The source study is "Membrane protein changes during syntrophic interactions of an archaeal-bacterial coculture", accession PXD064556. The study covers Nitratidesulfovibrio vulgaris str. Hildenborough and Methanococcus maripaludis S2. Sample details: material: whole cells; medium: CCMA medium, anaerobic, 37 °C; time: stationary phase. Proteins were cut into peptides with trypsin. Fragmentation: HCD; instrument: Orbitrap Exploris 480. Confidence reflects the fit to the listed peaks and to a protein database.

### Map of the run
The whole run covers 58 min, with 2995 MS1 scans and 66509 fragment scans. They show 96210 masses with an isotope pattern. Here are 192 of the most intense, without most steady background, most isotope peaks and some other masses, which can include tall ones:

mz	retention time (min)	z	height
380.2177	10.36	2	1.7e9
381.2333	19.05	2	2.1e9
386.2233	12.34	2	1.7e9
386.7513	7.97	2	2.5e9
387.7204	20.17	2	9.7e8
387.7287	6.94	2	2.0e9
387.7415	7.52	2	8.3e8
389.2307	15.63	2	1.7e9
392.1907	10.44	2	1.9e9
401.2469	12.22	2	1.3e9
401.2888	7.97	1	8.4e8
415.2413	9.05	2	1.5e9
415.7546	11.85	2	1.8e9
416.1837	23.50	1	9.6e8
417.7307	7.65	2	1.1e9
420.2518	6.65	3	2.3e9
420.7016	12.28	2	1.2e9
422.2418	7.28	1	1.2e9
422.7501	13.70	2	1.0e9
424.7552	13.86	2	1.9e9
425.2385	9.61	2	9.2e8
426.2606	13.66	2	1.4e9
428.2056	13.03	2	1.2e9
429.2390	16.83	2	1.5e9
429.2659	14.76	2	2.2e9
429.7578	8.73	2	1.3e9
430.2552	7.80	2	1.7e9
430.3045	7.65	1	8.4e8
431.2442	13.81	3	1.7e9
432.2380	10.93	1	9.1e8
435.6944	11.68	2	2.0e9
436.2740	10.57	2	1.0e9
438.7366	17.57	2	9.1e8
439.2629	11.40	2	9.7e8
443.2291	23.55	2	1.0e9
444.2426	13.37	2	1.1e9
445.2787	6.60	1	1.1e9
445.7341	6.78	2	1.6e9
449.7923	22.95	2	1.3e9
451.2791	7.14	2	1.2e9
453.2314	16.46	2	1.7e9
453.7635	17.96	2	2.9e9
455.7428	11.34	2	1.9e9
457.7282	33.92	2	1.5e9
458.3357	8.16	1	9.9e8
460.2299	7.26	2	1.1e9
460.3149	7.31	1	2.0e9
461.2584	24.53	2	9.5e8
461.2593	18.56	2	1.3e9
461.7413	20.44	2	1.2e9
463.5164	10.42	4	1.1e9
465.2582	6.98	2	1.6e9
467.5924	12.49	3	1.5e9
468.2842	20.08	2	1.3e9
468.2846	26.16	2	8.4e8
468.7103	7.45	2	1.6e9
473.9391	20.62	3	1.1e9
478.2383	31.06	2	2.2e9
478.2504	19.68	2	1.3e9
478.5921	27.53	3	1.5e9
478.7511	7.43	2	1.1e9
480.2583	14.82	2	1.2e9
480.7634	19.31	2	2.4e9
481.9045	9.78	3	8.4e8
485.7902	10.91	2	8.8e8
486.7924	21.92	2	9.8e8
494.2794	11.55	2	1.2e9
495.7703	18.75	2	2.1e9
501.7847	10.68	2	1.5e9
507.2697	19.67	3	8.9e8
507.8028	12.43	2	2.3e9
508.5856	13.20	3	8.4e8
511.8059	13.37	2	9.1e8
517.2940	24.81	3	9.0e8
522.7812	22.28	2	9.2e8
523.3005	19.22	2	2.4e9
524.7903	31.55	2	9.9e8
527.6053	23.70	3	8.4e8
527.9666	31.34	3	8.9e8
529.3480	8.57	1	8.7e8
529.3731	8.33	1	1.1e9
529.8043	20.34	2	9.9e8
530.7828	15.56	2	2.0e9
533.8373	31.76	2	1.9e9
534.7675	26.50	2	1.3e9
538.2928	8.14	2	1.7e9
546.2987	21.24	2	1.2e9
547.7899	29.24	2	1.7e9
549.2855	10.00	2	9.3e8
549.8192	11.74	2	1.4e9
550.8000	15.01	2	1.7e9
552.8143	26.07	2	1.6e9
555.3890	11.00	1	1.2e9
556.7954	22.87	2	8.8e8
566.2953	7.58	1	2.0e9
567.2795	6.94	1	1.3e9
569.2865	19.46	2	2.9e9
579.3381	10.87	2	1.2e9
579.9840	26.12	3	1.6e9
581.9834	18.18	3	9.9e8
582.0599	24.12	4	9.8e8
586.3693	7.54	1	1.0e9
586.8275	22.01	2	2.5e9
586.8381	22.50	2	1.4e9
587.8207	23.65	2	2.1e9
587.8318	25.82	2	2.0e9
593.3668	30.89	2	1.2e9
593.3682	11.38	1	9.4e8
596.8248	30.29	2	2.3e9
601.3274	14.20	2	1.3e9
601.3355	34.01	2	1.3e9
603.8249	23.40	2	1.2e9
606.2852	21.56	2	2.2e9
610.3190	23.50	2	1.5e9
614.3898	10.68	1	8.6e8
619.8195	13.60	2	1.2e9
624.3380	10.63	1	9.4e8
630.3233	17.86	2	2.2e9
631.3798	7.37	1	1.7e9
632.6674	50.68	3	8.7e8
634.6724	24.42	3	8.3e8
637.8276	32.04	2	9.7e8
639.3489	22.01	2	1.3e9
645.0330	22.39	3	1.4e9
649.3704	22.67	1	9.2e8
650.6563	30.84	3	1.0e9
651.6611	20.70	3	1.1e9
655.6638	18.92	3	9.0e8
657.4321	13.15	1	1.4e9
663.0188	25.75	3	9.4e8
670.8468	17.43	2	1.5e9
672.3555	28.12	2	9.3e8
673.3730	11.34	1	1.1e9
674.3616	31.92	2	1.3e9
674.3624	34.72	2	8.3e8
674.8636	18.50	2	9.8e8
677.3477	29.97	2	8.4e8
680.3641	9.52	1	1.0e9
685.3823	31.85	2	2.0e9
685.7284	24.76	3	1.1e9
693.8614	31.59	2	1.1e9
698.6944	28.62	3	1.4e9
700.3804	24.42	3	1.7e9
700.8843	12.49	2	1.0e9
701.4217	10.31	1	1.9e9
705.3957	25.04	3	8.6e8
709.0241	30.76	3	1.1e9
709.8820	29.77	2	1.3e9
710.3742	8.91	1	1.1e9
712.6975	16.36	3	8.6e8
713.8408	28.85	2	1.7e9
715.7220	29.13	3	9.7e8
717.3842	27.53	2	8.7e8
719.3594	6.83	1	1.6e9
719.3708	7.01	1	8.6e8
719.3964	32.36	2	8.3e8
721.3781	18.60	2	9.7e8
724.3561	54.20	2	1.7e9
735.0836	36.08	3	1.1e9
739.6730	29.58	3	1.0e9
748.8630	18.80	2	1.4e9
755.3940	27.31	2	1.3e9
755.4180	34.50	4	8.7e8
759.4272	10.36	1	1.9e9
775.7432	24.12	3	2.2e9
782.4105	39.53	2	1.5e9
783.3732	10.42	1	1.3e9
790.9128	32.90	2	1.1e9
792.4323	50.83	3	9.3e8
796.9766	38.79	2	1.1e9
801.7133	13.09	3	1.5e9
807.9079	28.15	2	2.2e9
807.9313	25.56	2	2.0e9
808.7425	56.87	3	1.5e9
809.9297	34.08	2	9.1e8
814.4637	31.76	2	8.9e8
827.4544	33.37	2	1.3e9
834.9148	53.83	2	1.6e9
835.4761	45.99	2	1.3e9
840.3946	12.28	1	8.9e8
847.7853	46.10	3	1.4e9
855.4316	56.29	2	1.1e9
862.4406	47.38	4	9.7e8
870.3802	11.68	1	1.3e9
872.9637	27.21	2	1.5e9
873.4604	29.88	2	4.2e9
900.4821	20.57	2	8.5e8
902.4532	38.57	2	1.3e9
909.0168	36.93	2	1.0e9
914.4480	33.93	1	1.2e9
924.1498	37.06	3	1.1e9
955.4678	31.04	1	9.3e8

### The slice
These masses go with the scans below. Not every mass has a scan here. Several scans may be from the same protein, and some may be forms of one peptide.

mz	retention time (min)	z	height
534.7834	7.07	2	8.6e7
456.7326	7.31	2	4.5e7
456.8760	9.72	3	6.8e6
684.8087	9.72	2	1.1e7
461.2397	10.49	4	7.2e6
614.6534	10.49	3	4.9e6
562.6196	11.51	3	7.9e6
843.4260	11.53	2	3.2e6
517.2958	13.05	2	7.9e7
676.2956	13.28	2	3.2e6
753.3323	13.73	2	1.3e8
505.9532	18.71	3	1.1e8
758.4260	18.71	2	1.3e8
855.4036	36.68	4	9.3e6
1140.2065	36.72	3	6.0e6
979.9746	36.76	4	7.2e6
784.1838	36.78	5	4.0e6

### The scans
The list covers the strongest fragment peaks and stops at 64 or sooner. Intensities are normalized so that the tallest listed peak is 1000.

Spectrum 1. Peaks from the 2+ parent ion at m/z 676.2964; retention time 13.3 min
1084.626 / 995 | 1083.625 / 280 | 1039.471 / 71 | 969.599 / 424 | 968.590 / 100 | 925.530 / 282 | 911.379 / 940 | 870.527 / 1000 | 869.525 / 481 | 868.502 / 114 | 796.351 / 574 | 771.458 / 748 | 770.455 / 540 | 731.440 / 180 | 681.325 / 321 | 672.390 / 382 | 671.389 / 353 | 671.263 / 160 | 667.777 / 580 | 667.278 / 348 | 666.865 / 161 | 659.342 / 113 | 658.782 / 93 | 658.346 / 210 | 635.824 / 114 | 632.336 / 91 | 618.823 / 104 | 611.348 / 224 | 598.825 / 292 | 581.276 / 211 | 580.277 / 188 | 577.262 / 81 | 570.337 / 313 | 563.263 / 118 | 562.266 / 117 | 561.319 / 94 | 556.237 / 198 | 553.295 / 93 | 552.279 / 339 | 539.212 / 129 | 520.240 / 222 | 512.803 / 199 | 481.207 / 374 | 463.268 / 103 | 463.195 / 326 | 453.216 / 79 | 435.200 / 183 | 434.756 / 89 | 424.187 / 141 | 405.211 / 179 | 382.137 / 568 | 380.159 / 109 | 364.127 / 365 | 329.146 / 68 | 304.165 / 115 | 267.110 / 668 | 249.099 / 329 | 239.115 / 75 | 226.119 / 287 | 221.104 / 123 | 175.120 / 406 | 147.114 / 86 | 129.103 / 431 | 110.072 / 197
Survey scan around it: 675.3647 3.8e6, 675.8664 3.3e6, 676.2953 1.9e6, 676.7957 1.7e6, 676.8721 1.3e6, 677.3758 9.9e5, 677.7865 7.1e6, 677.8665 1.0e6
Sequence: (pyro)-QSNKDDEFTER
Estimated probability: 99%
Fragment ions: y(1) = 175.120, y(2) = 304.165, y(3) = 405.211, b(4)-NH3 = 424.187, y(8)^2 = 520.240, b(5)-NH3 = 539.212, y(4) = 552.279, b(5) = 556.237, y(9)^2 = 577.262, p-NH3^2 = 667.777, b(6) = 671.263, y(5) = 681.325, y(6) = 796.351, y(7) = 911.379, y(8) = 1039.471
Likely interfering peptide: EHDVVVTPVAQR, charge 2, m/z 675.36; its peaks: b(2) = 267.110, b(3) = 382.137, b(4) = 481.207, y(5) = 570.337, b(5) = 580.277, y(6) = 671.389, y(7) = 770.455, y(8) = 869.525, y(9) = 968.590, y(10) = 1083.625

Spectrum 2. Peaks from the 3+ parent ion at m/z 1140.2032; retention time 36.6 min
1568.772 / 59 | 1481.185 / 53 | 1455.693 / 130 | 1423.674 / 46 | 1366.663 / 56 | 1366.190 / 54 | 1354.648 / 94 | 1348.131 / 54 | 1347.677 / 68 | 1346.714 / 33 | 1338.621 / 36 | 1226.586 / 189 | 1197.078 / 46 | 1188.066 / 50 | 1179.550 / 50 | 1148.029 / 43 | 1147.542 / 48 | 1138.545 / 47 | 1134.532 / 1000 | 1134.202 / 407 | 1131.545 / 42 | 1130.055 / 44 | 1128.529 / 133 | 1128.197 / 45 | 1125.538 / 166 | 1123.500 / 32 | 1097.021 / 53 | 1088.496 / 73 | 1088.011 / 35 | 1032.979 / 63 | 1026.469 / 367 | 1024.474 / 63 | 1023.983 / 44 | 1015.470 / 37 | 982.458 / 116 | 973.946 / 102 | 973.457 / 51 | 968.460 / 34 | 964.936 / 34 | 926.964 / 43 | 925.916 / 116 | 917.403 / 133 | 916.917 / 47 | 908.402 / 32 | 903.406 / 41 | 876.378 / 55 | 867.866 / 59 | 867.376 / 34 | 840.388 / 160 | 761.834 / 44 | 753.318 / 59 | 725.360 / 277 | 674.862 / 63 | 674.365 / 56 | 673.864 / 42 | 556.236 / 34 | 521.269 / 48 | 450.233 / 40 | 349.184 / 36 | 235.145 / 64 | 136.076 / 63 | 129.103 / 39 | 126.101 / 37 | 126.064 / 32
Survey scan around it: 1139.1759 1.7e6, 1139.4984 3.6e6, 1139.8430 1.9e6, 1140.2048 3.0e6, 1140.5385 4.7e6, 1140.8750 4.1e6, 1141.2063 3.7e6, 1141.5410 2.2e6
Sequence: QSNKDDEFTERGDASAVLTQTVWDGFATSSR
Estimated probability: 99%
Fragment ions: y(3) = 349.184, y(4) = 450.233, y(5) = 521.269, b(5)-NH3 = 556.236, y(7) = 725.360, b(13)-NH3^2 = 753.318, b(13)^2 = 761.834, y(8) = 840.388, b(16)-H2O^2 = 867.376, b(16)-NH3^2 = 867.866, b(16)^2 = 876.378, b(17)-H2O^2 = 916.917, b(17)-NH3^2 = 917.403, b(17)^2 = 925.916, b(18)-H2O^2 = 973.457, b(18)-NH3^2 = 973.946, b(18)^2 = 982.458, b(19)-H2O^2 = 1023.983, b(19)-NH3^2 = 1024.474, y(9) = 1026.469, b(19)^2 = 1032.979, b(20)-H2O^2 = 1088.011, b(20)-NH3^2 = 1088.496, b(20)^2 = 1097.021, y(10) = 1125.538, p-H2O^3 = 1134.202, p-NH3^3 = 1134.532, b(21)-H2O^2 = 1138.545, b(21)^2 = 1147.542, b(22)-H2O^2 = 1188.066, b(22)^2 = 1197.078, y(11) = 1226.586, b(24)-H2O^2 = 1338.621, y(12) = 1354.648, y(26)^2 = 1423.674, y(13) = 1455.693, y(27)^2 = 1481.185, y(14) = 1568.772

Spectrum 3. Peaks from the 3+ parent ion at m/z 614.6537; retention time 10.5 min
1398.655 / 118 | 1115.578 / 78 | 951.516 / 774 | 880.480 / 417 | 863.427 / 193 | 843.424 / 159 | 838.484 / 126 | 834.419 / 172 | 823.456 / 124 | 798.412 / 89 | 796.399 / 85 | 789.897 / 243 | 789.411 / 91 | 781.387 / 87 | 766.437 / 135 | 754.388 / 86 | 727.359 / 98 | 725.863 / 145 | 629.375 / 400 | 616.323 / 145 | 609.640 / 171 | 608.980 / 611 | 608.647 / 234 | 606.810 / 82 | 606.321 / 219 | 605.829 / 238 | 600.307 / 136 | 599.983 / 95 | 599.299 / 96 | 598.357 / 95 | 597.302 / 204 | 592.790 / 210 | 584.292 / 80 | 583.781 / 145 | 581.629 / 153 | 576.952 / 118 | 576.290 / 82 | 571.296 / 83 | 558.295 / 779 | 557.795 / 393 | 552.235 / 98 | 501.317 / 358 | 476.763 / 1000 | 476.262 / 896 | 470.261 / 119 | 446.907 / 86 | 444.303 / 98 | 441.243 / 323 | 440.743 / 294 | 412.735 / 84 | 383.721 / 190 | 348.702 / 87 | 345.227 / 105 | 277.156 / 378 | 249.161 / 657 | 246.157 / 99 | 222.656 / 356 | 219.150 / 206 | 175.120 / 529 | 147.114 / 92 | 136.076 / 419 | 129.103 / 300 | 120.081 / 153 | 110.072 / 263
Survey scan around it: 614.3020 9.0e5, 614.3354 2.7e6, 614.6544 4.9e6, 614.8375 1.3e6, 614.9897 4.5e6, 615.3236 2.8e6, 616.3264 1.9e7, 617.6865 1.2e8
Sequence: VFQENREAATHDLRR
Estimated probability: 90%
Fragment ions: imm H = 110.072, imm F = 120.081, y(1) = 175.120, a(2) = 219.150, y(3)^2 = 222.656, y(5)^2 = 348.702, y(3) = 444.303, y(8)^2 = 470.261, y(14)^3 = 581.629, p-H2O^3 = 608.647, p-NH3^3 = 608.980, y(12)-NH3^2 = 725.863, y(13)-H2O^2 = 789.411, y(13)-NH3^2 = 789.897, y(13)^2 = 798.412, b(14)^2 = 834.419, y(14)-NH3^2 = 863.427, b(12) = 1398.655

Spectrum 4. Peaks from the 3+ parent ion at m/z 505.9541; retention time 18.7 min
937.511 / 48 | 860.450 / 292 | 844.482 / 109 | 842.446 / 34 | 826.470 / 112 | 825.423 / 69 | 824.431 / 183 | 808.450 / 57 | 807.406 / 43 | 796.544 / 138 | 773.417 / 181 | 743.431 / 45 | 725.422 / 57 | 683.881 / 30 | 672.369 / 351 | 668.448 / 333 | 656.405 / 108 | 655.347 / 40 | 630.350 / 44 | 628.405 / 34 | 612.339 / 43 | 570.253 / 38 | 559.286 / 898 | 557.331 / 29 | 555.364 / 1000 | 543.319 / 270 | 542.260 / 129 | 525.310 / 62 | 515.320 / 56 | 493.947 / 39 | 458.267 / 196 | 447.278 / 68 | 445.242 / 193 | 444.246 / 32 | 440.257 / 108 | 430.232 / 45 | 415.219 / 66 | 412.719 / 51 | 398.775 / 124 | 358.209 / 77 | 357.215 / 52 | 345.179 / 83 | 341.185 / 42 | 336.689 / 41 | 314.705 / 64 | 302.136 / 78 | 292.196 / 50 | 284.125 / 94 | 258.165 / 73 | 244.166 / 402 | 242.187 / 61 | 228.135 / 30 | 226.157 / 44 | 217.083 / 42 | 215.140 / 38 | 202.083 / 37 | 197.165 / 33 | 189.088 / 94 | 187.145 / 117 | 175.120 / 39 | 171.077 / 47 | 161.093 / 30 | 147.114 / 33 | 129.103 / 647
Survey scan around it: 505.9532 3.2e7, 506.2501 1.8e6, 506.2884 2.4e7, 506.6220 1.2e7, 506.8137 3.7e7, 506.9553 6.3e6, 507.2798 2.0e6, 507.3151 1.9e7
Sequence: LKDSVLSTINSNPK
Estimated probability: 99%
Fragment ions: y(1)-H2O = 129.103, y(1) = 147.114, internal-ST-CO = 161.093, internal-ST-H2O = 171.077, internal-TI-CO = 187.145, internal-ST = 189.088, internal-NS = 202.083, internal-TI = 215.140, y(2)-H2O = 226.157, internal-IN = 228.135, b(2) = 242.187, y(2) = 244.166, internal-DSV-H2O = 284.125, internal-DSV = 302.136, y(6)^2 = 336.689, y(3)-NH3 = 341.185, b(3) = 357.215, y(3) = 358.209, internal-DSVL = 415.219, internal-KDSV = 430.232, b(4) = 444.246, y(4) = 445.242, a(5) = 515.320, b(5)-H2O = 525.310, y(5)-NH3 = 542.260, b(5) = 543.319, y(5) = 559.286, a(6) = 628.405, y(6)-NH3 = 655.347, b(6) = 656.405, y(6) = 672.369, b(7)-H2O = 725.422, b(7) = 743.431, y(7) = 773.417, b(8)-H2O = 826.470, y(8)-H2O = 842.446, b(8) = 844.482, y(8) = 860.450
Likely interfering peptide: SEKLPIGIR, charge 2, m/z 506.81; its peaks: y(1) = 175.120, b(2) = 217.083, b(3) = 345.179, y(5) = 555.364, y(6) = 668.448, y(7) = 796.544

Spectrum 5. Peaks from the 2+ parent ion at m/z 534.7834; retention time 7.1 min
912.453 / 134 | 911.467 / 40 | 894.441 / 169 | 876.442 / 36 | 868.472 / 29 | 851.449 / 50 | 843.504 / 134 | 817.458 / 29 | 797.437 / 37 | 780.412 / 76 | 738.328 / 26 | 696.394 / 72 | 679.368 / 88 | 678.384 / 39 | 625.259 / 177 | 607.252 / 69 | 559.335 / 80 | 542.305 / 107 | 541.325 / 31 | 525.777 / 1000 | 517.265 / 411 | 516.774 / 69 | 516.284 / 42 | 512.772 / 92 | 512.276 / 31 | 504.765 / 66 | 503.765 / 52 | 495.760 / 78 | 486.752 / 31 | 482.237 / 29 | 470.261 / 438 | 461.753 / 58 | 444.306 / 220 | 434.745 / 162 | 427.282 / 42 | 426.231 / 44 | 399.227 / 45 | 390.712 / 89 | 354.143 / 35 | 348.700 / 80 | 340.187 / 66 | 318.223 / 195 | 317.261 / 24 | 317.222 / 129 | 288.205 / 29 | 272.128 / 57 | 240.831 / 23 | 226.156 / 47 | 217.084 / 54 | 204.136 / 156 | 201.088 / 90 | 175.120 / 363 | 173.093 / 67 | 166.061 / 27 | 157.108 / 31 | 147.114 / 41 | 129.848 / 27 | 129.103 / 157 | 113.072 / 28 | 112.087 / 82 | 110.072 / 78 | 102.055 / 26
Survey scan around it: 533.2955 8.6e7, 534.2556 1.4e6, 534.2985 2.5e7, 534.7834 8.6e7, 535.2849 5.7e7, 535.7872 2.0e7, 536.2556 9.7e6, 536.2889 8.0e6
Relative to scan 3, this peptide measures about 773.39 Da lighter. Shared peaks include that scan's y(1), y(3), y(5)^2 and y(8)^2. Moved by the same mass: that scan's b(12) to 625.259 (b(6) here).
Sequence: EAATHDLRR
Estimated probability: 99%
Fragment ions: a(1) = 102.055, imm H = 110.072, imm R-NH3 = 112.087, y(1)-H2O = 157.108, a(2) = 173.093, y(1) = 175.120, b(2) = 201.088, b(3) = 272.128, y(5)-NH3^2 = 340.187, y(5)^2 = 348.700, internal-THD = 354.143, y(6)-NH3^2 = 390.712, y(6)^2 = 399.227, y(7)-NH3^2 = 426.231, y(3)-NH3 = 427.282, y(7)^2 = 434.745, y(3) = 444.306, y(8)-NH3^2 = 461.753, y(8)^2 = 470.261, p-H2O^2 = 525.777, y(4)-H2O = 541.325, y(4)-NH3 = 542.305, y(4) = 559.335, b(6)-H2O = 607.252, b(6) = 625.259, y(5)-H2O = 678.384, y(5)-NH3 = 679.368, y(5) = 696.394, y(6)-NH3 = 780.412, y(6) = 797.437, y(7)-NH3 = 851.449, y(7) = 868.472, b(8)-H2O = 876.442, b(8) = 894.441

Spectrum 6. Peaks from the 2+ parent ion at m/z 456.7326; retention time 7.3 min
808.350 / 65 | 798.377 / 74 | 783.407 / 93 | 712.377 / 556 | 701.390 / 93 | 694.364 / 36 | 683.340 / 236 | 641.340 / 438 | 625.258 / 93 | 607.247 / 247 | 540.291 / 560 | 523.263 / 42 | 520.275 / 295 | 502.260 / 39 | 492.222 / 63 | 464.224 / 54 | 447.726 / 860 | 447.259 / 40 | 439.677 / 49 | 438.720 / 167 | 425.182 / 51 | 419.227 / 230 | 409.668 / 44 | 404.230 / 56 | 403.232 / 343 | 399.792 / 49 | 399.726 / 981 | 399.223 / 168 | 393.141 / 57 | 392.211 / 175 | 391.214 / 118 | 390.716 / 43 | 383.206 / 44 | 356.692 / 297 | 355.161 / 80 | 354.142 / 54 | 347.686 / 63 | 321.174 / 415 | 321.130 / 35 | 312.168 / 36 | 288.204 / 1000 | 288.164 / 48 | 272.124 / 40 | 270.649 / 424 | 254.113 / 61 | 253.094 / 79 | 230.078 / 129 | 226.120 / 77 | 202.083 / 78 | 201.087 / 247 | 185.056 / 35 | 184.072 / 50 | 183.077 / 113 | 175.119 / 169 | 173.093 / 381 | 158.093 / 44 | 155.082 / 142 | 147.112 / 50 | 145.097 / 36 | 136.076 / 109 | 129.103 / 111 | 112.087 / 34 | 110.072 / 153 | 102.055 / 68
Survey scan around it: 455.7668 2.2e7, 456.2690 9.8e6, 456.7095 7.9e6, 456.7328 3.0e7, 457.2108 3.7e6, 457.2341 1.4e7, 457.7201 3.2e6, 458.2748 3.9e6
Against scan 5, this peptide measures about 156.10 Da lighter. Shared peaks include that scan's b(2), b(3), b(6) and y(1). Shifted by that mass, divided by the ion's charge: scan 5's y(3) to 288.204 (y(2) here), y(4) to 403.232 (y(3) here), y(5) to 540.291 (y(4) here), y(5)^2 to 270.649 (y(4)^2 here), y(6) to 641.340 (y(5) here).
Sequence: EAATHDLR
Estimated probability: 99%
Fragment ions: a(1) = 102.055, imm H = 110.072, imm R-NH3 = 112.087, y(1)-NH3 = 158.093, a(2) = 173.093, y(1) = 175.119, b(2)-H2O = 183.077, b(2) = 201.087, internal-HD = 253.094, b(3)-H2O = 254.113, y(4)^2 = 270.649, b(3) = 272.124, y(2) = 288.204, y(5)-H2O^2 = 312.168, y(5)^2 = 321.174, y(6)-H2O^2 = 347.686, internal-THD = 354.142, b(4)-H2O = 355.161, y(6)^2 = 356.692, y(7)-H2O^2 = 383.206, y(7)^2 = 392.211, y(3) = 403.232, internal-ATHD = 425.182, p-H2O^2 = 447.726, b(5)-H2O = 492.222, y(4)-NH3 = 523.263, y(4) = 540.291, b(6)-H2O = 607.247, b(6) = 625.258, y(5) = 641.340, y(6)-H2O = 694.364, y(6) = 712.377, y(7) = 783.407

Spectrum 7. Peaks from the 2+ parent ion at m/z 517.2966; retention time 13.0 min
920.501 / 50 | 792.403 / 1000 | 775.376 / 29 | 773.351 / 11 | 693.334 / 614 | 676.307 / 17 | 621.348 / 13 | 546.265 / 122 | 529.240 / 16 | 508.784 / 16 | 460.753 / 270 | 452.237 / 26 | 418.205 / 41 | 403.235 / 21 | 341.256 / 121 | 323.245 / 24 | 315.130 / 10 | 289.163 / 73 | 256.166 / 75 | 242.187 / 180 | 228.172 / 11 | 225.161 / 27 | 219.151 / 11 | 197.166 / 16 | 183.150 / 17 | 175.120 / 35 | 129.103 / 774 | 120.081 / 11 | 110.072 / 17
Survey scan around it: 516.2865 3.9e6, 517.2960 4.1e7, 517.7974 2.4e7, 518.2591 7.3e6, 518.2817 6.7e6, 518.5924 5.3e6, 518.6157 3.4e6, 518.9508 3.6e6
Sequence: LKVFQENR
Estimated probability: 99%
Fragment ions: imm F = 120.081, y(1) = 175.120, b(2)-NH3 = 225.161, internal-KV = 228.172, b(2) = 242.187, y(2) = 289.163, b(3)-H2O = 323.245, b(3) = 341.256, y(3) = 418.205, y(7)-NH3^2 = 452.237, y(7)^2 = 460.753, p-NH3^2 = 508.784, y(4)-NH3 = 529.240, y(4) = 546.265, y(5)-NH3 = 676.307, y(5) = 693.334, y(6)-NH3 = 775.376, y(6) = 792.403, y(7) = 920.501

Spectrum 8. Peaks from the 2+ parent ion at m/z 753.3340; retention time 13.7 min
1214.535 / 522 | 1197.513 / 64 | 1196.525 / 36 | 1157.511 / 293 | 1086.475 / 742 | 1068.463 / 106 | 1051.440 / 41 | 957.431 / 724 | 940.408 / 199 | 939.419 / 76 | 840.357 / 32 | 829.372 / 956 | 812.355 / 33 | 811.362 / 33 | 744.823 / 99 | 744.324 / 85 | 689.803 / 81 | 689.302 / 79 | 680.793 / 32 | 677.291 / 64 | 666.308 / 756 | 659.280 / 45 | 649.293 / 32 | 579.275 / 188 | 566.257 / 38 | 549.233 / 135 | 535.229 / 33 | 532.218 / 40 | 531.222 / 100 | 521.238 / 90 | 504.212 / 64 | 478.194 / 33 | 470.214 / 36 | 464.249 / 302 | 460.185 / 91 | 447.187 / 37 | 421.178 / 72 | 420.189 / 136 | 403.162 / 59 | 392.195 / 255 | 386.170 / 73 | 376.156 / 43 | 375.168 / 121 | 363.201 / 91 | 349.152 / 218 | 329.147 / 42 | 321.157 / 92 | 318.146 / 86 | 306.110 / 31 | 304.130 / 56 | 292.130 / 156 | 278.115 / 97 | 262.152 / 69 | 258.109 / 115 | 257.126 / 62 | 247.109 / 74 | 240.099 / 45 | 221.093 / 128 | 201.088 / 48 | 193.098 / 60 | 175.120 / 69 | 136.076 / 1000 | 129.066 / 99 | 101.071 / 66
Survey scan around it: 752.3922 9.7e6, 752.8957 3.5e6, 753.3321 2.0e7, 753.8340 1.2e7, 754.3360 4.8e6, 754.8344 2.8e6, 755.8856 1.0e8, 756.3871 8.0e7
Sequence: AGYGAEQYSDTTSR
Estimated probability: 99%
Fragment ions: a(2) = 101.071, b(2) = 129.066, imm Y = 136.076, y(1) = 175.120, internal-GY-CO = 193.098, internal-AE = 201.088, internal-GY = 221.093, internal-EQ-H2O = 240.099, internal-EQ = 258.109, y(2) = 262.152, internal-GYG = 278.115, b(3) = 292.130, a(4) = 321.157, internal-AEQ = 329.147, b(4) = 349.152, y(3) = 363.201, internal-GAEQ = 386.170, a(5) = 392.195, b(5) = 420.189, y(4) = 464.249, y(8)-H2O^2 = 470.214, a(6) = 521.238, b(6)-H2O = 531.222, y(9)-NH3^2 = 535.229, b(6) = 549.233, y(5) = 579.275, a(7) = 649.293, b(7)-H2O = 659.280, y(6) = 666.308, b(7) = 677.291, y(12)-NH3^2 = 680.793, y(12)^2 = 689.302, y(12)^2 isotope = 689.803, p-H2O^2 = 744.324, p-NH3^2 = 744.823, y(7)-H2O = 811.362, a(8) = 812.355, y(7) = 829.372, b(8) = 840.357, y(8)-H2O = 939.419, y(8)-NH3 = 940.408, y(8) = 957.431, y(9)-H2O = 1068.463, y(9) = 1086.475, y(10) = 1157.511, y(11)-H2O = 1196.525, y(11)-NH3 = 1197.513, y(11) = 1214.535

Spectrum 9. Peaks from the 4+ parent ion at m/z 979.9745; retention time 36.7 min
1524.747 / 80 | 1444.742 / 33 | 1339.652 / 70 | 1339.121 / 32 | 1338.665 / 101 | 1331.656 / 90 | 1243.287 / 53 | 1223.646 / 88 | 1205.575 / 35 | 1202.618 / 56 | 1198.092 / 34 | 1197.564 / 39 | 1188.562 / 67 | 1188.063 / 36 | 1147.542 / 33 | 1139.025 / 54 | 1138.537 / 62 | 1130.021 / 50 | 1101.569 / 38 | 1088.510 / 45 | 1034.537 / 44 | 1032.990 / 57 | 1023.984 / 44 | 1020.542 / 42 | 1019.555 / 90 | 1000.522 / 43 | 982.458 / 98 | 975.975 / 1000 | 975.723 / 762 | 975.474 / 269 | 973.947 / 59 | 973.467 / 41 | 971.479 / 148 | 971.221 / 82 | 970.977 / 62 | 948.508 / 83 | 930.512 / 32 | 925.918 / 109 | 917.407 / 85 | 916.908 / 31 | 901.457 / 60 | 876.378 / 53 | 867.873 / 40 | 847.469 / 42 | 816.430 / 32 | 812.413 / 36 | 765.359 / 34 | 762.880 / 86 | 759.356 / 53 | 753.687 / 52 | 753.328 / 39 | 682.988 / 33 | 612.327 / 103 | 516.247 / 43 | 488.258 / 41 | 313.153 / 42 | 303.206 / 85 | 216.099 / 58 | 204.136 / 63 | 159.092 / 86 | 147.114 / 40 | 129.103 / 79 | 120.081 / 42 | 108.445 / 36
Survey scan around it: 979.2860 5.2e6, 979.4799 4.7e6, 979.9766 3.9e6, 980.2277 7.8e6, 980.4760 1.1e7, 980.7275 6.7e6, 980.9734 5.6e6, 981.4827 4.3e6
Against scan 2, the neutral mass is about 498.28 Da heavier. The peaks in common include that scan's b(16)^2, b(17)^2, b(18)^2, b(19)^2 and b(21)^2. Moved by the same mass: scan 2's y(3) to 847.469 (y(8) here), y(4) to 948.508 (y(9) here), y(5) to 1019.555 (y(10) here), y(7) to 1223.646 (y(12) here), y(8) to 1338.665 (y(13) here).
Sequence: QSNKDDEFTERGDASAVLTQTVWDGFATSSRVDVGK
Estimated probability: 90%
Fragment ions: imm F = 120.081, y(1)-H2O = 129.103, y(1) = 147.114, imm W = 159.092, y(2) = 204.136, b(2) = 216.099, y(3) = 303.206, y(12)^2 = 612.327, y(14)^2 = 762.880, b(21)^3 = 765.359, y(15)^2 = 812.413, y(8) = 847.469, b(16)-NH3^2 = 867.873, b(16)^2 = 876.378, b(17)-H2O^2 = 916.908, b(17)-NH3^2 = 917.407, b(17)^2 = 925.918, y(9)-H2O = 930.512, y(9) = 948.508, b(18)-NH3^2 = 973.947, p-H2O^4 = 975.474, p-NH3^4 = 975.723, p-NH3^4 isotope = 975.975, b(18)^2 = 982.458, y(10) = 1019.555, b(19)-H2O^2 = 1023.984, b(19)^2 = 1032.990, b(20)-NH3^2 = 1088.510, b(21)-H2O^2 = 1138.537, b(21)-NH3^2 = 1139.025, b(21)^2 = 1147.542, b(22)-H2O^2 = 1188.063, b(22)-NH3^2 = 1188.562, b(33)^3 = 1205.575, y(12) = 1223.646, y(13) = 1338.665, b(24)-NH3^2 = 1339.121, y(14) = 1524.747
Likely interfering peptide: SIEWIETTVNEGIGQGAR, charge 2, m/z 980.50; its peaks: y(5) = 488.258, b(4) = 516.247, y(9) = 901.457, y(10) = 1000.522, y(11) = 1101.569, y(12) = 1202.618, y(13) = 1331.656, y(14) = 1444.742

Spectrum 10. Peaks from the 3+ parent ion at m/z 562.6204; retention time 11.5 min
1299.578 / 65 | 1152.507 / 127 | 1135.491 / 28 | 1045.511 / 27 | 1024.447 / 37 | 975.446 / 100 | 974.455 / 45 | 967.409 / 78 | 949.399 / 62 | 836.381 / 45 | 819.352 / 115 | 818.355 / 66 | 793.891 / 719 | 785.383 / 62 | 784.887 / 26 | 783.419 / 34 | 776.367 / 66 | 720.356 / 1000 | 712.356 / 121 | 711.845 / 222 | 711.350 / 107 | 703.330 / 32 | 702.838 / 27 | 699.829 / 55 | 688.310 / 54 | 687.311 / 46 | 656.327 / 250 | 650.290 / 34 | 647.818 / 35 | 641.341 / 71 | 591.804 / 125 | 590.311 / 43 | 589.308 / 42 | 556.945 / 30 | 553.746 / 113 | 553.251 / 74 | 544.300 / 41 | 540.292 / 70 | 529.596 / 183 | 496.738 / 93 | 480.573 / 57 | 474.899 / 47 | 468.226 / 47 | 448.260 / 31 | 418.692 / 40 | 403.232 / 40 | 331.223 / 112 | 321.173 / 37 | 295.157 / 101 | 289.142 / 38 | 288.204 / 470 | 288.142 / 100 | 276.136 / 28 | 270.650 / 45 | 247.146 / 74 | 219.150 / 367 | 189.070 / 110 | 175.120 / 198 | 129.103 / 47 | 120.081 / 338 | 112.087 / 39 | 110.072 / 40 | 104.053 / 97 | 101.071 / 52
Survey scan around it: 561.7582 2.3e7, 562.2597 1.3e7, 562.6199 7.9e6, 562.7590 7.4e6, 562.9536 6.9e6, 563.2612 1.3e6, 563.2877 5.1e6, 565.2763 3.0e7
Compared with scan 3, the neutral mass is about 156.10 Da lighter. The peaks in common include scan 3's y(1). Moved by the same mass, divided by the ion's charge: scan 3's y(3) to 288.204 (y(2) here), y(5)^2 to 270.650 (y(4)^2 here), y(13)^2 to 720.356 (y(12)^2 here), y(14)^3 to 529.596 (y(13)^3 here).
Sequence: VFQENREAATHDLR
Estimated probability: 99%
Fragment ions: imm Q = 101.071, imm H = 110.072, imm R-NH3 = 112.087, imm F = 120.081, y(1) = 175.120, a(2) = 219.150, b(2) = 247.146, y(4)^2 = 270.650, internal-FQ = 276.136, y(2) = 288.204, y(5)^2 = 321.173, y(3) = 403.232, y(12)^3 = 480.573, y(13)^3 = 529.596, y(4) = 540.292, p-NH3^3 = 556.945, y(10)^2 = 591.804, y(5) = 641.341, y(11)-NH3^2 = 647.818, y(11)^2 = 656.327, b(12)^2 = 699.829, y(12)-H2O^2 = 711.350, y(12)-NH3^2 = 711.845, y(12)^2 = 720.356, y(7) = 783.419, y(13)-H2O^2 = 784.887, y(13)-NH3^2 = 785.383, y(13)^2 = 793.891, b(9) = 1045.511

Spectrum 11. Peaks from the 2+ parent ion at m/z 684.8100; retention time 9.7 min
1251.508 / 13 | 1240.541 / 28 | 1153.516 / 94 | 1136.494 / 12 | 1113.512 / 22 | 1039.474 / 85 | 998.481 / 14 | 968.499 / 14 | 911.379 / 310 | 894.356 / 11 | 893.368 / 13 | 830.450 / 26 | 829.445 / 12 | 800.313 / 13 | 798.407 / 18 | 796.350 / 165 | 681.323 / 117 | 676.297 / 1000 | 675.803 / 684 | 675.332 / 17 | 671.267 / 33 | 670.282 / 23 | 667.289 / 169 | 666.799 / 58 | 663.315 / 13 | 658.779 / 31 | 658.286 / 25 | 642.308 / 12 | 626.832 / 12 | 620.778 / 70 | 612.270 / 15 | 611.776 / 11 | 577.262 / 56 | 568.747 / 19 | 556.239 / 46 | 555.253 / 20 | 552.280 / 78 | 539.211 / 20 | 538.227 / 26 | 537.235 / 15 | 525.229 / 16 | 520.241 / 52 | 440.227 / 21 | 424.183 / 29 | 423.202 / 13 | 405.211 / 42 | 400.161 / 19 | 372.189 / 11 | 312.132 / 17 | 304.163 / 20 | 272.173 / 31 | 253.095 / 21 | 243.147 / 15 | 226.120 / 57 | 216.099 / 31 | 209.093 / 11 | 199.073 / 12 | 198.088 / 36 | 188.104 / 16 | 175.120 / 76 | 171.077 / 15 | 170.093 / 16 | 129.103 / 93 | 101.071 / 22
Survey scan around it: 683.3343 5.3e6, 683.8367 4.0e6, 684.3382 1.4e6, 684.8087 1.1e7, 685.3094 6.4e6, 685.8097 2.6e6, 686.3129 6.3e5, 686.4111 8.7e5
Against scan 1, this peptide measures about 17.03 Da heavier. Shared peaks include scan 1's y(3), y(4), y(5), y(6), y(7), y(8), y(8)^2 and y(9)^2.
Sequence: QSNKDDEFTER
Estimated probability: 99%
Fragment ions: a(1) = 101.071, y(1) = 175.120, a(2) = 188.104, b(2)-H2O = 198.088, b(2)-NH3 = 199.073, b(2) = 216.099, internal-NK = 243.147, y(2) = 304.163, b(3)-H2O = 312.132, y(3) = 405.211, b(4)-H2O = 440.227, y(8)^2 = 520.241, y(4) = 552.280, b(5)-H2O = 555.253, b(5)-NH3 = 556.239, y(9)-NH3^2 = 568.747, y(9)^2 = 577.262, y(10)-H2O^2 = 611.776, y(10)-NH3^2 = 612.270, y(10)^2 = 620.778, y(5)-H2O = 663.315, b(6)-H2O = 670.282, b(6)-NH3 = 671.267, p-H2O^2 = 675.803, p-NH3^2 = 676.297, y(5) = 681.323, y(6) = 796.350, b(7)-NH3 = 800.313, y(7)-H2O = 893.368, y(7)-NH3 = 894.356, y(7) = 911.379, y(8) = 1039.474, y(9)-NH3 = 1136.494, y(9) = 1153.516, y(10) = 1240.541

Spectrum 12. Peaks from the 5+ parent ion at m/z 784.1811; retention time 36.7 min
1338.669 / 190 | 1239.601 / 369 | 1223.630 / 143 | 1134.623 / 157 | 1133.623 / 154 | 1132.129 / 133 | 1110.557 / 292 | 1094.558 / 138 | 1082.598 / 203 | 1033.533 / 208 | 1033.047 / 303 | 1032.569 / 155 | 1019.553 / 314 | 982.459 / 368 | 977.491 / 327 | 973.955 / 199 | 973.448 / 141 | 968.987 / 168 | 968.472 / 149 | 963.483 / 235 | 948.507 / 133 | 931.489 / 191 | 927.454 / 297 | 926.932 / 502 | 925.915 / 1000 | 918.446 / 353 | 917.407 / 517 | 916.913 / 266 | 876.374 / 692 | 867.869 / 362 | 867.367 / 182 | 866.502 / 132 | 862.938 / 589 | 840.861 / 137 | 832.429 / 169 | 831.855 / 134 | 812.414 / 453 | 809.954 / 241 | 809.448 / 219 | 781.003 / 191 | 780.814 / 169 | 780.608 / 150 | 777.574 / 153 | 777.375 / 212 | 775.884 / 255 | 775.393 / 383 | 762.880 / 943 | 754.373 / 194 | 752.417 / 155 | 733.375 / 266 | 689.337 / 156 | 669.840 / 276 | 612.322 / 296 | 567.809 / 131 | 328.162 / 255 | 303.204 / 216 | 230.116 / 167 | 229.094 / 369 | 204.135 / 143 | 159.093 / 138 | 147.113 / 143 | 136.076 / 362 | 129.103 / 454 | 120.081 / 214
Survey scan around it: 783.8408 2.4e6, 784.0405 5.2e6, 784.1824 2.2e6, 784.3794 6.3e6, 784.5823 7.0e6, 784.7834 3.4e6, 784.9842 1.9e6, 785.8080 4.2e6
The same neutral mass as scan 9, in a different charge state and at about the same time. Recurring here: scan 9's y(2), y(3), y(9), y(10), y(12)^2, y(13), y(14)^2 and y(15)^2.
Sequence: QSNKDDEFTERGDASAVLTQTVWDGFATSSRVDVGK
Estimated probability: 90%
Fragment ions: imm F = 120.081, y(1)-H2O = 129.103, y(1) = 147.113, imm W = 159.093, y(2) = 204.135, internal-TQ = 230.116, y(3) = 303.204, y(12)^2 = 612.322, y(13)^2 = 669.840, y(14)-NH3^2 = 754.373, y(14)^2 = 762.880, y(15)^2 = 812.414, b(15)-H2O^2 = 831.855, b(15)^2 = 840.861, y(16)^2 = 862.938, b(16)-H2O^2 = 867.367, b(16)-NH3^2 = 867.869, b(16)^2 = 876.374, b(17)-H2O^2 = 916.913, b(17)-NH3^2 = 917.407, y(17)-NH3^2 = 918.446, b(17)^2 = 925.915, y(9)-NH3 = 931.489, y(9) = 948.507, b(18)-H2O^2 = 973.448, b(18)-H2O^2 isotope = 973.955, y(18)^2 = 977.491, b(18)^2 = 982.459, y(10) = 1019.553, y(13) = 1338.669

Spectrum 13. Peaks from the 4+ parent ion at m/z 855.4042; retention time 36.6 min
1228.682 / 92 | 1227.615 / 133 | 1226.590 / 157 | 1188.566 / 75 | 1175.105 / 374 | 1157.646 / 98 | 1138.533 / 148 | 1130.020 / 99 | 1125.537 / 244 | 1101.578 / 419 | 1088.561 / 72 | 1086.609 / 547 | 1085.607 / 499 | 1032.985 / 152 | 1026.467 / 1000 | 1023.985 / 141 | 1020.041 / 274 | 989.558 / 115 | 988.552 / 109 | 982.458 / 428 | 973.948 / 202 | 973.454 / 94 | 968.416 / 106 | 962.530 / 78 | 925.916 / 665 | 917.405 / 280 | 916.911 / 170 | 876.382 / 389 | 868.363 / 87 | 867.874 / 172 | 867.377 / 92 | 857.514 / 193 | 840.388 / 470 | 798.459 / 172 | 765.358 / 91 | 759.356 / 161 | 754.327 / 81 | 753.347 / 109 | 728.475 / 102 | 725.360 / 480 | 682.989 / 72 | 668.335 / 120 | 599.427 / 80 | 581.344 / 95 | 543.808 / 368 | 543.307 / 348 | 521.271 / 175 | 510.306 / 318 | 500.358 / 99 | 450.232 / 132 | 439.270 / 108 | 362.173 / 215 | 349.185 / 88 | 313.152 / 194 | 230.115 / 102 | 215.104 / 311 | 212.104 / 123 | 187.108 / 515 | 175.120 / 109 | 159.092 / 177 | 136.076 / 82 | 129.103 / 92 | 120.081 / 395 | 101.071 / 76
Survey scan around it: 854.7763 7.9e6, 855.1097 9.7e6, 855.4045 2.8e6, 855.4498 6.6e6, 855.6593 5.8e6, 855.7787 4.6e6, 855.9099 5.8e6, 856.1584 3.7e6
Same neutral mass as scan 2, in a different charge state and at about the same time. The peaks in common include that scan's y(3), y(4), y(5), y(7), y(8), y(9), y(10) and y(11).
Sequence: QSNKDDEFTERGDASAVLTQTVWDGFATSSR
Estimated probability: 90%
Fragment ions: a(1) = 101.071, imm F = 120.081, imm W = 159.092, y(1) = 175.120, internal-TQ-H2O = 212.104, internal-TQ = 230.115, y(3) = 349.185, y(4) = 450.232, y(5) = 521.271, y(6) = 668.335, y(7) = 725.360, b(21)^3 = 765.358, y(8) = 840.388, b(16)-H2O^2 = 867.377, b(16)-NH3^2 = 867.874, b(16)^2 = 876.382, b(17)-H2O^2 = 916.911, b(17)-NH3^2 = 917.405, b(17)^2 = 925.916, b(18)-H2O^2 = 973.454, b(18)-NH3^2 = 973.948, b(18)^2 = 982.458, b(19)-H2O^2 = 1023.985, y(9) = 1026.467, b(19)^2 = 1032.985, y(10) = 1125.537, b(21)-H2O^2 = 1138.533, b(22)-NH3^2 = 1188.566, y(11) = 1226.590
Likely interfering peptide: DVFYDEQAPKAAAAPMEEVIVLR, charge 3, m/z 854.78; its peaks: b(2) = 215.104, b(3) = 362.173, y(4) = 500.358, y(5) = 599.427, y(7) = 857.514, y(8) = 988.552, y(9) = 1085.607

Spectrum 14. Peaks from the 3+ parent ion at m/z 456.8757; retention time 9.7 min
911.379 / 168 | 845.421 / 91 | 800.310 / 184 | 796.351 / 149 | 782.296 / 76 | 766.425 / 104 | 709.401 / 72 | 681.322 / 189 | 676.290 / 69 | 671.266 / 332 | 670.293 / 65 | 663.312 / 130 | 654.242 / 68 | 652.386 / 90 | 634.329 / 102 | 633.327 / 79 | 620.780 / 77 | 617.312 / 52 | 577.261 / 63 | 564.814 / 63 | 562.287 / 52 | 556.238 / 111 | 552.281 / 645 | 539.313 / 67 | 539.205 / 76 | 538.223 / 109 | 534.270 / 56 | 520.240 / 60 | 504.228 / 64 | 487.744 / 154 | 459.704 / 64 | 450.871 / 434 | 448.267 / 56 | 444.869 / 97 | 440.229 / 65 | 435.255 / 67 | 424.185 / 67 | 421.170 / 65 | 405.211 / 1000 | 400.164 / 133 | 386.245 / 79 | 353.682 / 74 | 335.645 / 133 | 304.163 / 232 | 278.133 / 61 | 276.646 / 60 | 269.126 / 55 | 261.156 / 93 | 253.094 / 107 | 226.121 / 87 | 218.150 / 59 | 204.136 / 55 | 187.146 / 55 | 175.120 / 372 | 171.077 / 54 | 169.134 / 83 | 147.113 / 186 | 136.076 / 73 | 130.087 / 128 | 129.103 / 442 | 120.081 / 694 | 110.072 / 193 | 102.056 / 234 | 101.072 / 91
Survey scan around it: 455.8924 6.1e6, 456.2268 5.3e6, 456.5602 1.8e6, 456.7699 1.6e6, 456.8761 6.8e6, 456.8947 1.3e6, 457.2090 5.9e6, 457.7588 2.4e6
Same neutral mass as scan 11, in a different charge state and at about the same time. The peaks in common include that scan's y(3), y(4), y(5), y(6), y(7), y(8)^2, y(9)^2 and y(10)^2.
Sequence: QSNKDDEFTER
Estimated probability: 99%
Fragment ions: a(1) = 101.072, imm E = 102.056, imm F = 120.081, y(1) = 175.120, y(4)^2 = 276.646, b(5)-H2O^2 = 278.133, y(2) = 304.163, b(6)-H2O^2 = 335.645, b(7)-H2O^2 = 400.164, y(3) = 405.211, b(4)-H2O = 440.229, p-H2O^3 = 450.871, y(8)^2 = 520.240, y(4)-H2O = 534.270, y(4) = 552.281, b(5)-NH3 = 556.238, y(9)^2 = 577.261, y(10)^2 = 620.780, y(5)-H2O = 663.312, b(6)-NH3 = 671.266, y(5) = 681.322, y(6) = 796.351, b(7)-NH3 = 800.310, y(7) = 911.379
Likely interfering peptide: RPDAVLGGK, charge 2, m/z 456.77; its peaks: y(1) = 147.113, y(2) = 204.136, y(3) = 261.156, b(6) = 652.386, b(7) = 709.401, b(8) = 766.425

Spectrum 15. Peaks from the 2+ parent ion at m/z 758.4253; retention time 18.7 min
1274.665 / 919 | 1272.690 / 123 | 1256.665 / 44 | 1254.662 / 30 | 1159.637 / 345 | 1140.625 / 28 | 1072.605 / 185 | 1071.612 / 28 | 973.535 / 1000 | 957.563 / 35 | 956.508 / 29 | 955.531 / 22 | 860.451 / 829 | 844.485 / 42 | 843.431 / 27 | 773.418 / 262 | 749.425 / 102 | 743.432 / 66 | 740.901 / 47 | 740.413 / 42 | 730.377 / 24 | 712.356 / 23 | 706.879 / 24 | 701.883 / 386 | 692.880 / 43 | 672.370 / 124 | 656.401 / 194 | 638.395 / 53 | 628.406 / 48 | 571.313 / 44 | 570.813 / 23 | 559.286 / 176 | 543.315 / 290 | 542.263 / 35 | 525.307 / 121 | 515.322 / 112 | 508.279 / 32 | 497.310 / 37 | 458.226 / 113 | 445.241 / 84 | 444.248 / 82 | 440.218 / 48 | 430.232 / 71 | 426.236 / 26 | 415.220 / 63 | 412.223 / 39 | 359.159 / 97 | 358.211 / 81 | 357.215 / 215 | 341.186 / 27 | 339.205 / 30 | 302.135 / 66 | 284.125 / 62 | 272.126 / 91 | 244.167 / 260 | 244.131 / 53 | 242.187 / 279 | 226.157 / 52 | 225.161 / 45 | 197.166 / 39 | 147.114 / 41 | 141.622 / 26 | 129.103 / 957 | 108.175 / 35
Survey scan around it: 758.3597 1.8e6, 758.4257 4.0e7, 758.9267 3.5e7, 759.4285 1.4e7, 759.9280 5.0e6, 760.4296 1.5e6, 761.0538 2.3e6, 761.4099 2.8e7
The same neutral mass as scan 4, at another charge and at about the same time. The peaks in common include that scan's y(1), y(2), y(3), y(4), y(5), y(6), y(7) and y(8).
Sequence: LKDSVLSTINSNPK
Estimated probability: 99%
Fragment ions: y(1)-H2O = 129.103, y(1) = 147.114, b(2)-NH3 = 225.161, y(2)-H2O = 226.157, b(2) = 242.187, internal-KD = 244.131, y(2) = 244.167, internal-DSV-H2O = 284.125, internal-DSV = 302.135, b(3)-H2O = 339.205, y(3)-NH3 = 341.186, b(3) = 357.215, y(3) = 358.211, internal-DSVL = 415.220, b(4)-H2O = 426.236, internal-KDSV = 430.232, b(4) = 444.248, y(4) = 445.241, a(5) = 515.322, b(5)-H2O = 525.307, y(5)-NH3 = 542.263, b(5) = 543.315, y(5) = 559.286, b(11)-H2O^2 = 570.813, b(11)-NH3^2 = 571.313, a(6) = 628.406, b(6)-H2O = 638.395, b(6) = 656.401, y(6) = 672.370, y(13)-H2O^2 = 692.880, y(13)^2 = 701.883, b(7) = 743.432, p-H2O^2 = 749.425, y(7) = 773.418, y(8)-NH3 = 843.431, b(8) = 844.485, y(8) = 860.451, y(9)-H2O = 955.531, y(9)-NH3 = 956.508, b(9) = 957.563, y(9) = 973.535, b(10) = 1071.612, y(10) = 1072.605, b(11)-H2O = 1140.625, y(11) = 1159.637, y(12)-H2O = 1256.665, b(12) = 1272.690, y(12) = 1274.665

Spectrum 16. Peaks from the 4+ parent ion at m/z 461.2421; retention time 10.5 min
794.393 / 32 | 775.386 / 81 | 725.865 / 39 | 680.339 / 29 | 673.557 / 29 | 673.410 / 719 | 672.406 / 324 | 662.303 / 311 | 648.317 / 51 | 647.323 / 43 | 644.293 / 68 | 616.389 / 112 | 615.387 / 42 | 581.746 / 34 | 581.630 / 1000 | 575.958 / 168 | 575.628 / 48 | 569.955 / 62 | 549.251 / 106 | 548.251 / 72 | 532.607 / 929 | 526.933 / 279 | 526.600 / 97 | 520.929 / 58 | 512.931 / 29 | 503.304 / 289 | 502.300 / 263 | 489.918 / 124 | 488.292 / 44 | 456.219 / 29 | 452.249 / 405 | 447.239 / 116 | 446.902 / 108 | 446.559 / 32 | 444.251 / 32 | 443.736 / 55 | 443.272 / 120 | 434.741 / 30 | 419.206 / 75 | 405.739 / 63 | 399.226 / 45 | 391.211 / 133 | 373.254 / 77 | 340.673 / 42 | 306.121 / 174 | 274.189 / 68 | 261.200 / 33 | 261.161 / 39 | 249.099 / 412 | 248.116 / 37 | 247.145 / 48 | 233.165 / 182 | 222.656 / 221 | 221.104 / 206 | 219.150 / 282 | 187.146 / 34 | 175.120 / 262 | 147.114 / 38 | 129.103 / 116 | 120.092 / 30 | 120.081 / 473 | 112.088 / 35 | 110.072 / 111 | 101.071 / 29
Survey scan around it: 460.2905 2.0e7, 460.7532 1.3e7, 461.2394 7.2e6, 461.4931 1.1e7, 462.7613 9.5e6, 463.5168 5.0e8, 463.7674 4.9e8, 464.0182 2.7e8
Same neutral mass as scan 3, at another charge and at about the same time. Shared peaks include that scan's y(1), y(3)^2 and y(14)^3.
Sequence: VFQENREAATHDLRR
Estimated probability: 98%
Fragment ions: imm Q = 101.071, imm H = 110.072, imm R-NH3 = 112.088, imm F = 120.081, y(1) = 175.120, a(2) = 219.150, y(3)^2 = 222.656, b(2) = 247.145, y(6)^2 = 399.226, y(7)^2 = 434.741, y(11)^3 = 446.902, y(11)^3 isotope = 447.239, y(12)^3 = 489.918, y(13)^3 = 532.607, y(14)^3 = 581.630, y(12)-NH3^2 = 725.865

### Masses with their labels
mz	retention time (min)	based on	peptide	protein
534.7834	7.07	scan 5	EAATHDLRR	Type I secretion outer membrane protein, TolC family (Q72DB6)
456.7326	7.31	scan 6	EAATHDLR	Type I secretion outer membrane protein, TolC family (Q72DB6)
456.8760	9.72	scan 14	QSNKDDEFTER	Type I secretion outer membrane protein, TolC family (Q72DB6)
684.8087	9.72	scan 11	QSNKDDEFTER	Type I secretion outer membrane protein, TolC family (Q72DB6)
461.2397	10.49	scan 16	VFQENREAATHDLRR	Type I secretion outer membrane protein, TolC family (Q72DB6)
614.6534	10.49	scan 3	VFQENREAATHDLRR	Type I secretion outer membrane protein, TolC family (Q72DB6)
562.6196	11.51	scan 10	VFQENREAATHDLR	Type I secretion outer membrane protein, TolC family (Q72DB6)
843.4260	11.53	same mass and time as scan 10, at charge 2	VFQENREAATHDLR	Type I secretion outer membrane protein, TolC family (Q72DB6)
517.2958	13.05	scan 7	LKVFQENR	Type I secretion outer membrane protein, TolC family (Q72DB6)
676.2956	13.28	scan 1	(pyro)-QSNKDDEFTER	Type I secretion outer membrane protein, TolC family (Q72DB6)
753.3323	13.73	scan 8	AGYGAEQYSDTTSR	Type I secretion outer membrane protein, TolC family (Q72DB6)
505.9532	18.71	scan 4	LKDSVLSTINSNPK	Type I secretion outer membrane protein, TolC family (Q72DB6)
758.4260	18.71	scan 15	LKDSVLSTINSNPK	Type I secretion outer membrane protein, TolC family (Q72DB6)
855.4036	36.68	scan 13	QSNKDDEFTERGDASAVLTQTVWDGFATSSR	Type I secretion outer membrane protein, TolC family (Q72DB6)
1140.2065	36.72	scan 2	QSNKDDEFTERGDASAVLTQTVWDGFATSSR	Type I secretion outer membrane protein, TolC family (Q72DB6)
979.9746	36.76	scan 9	QSNKDDEFTERGDASAVLTQTVWDGFATSSRVDVGK	Type I secretion outer membrane protein, TolC family (Q72DB6)
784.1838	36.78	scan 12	QSNKDDEFTERGDASAVLTQTVWDGFATSSRVDVGK	Type I secretion outer membrane protein, TolC family (Q72DB6)

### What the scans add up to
- Scans 1, 2, 3, 4, 5, 6, 7, 8, 9, 10, 11, 12, 13, 14, 15 and 16: 10 peptides of Type I secretion outer membrane protein, TolC family (DVU_1013, Q72DB6, Nitratidesulfovibrio vulgaris). These scans cover residues 38-68 and 81-130 of its 456 residues.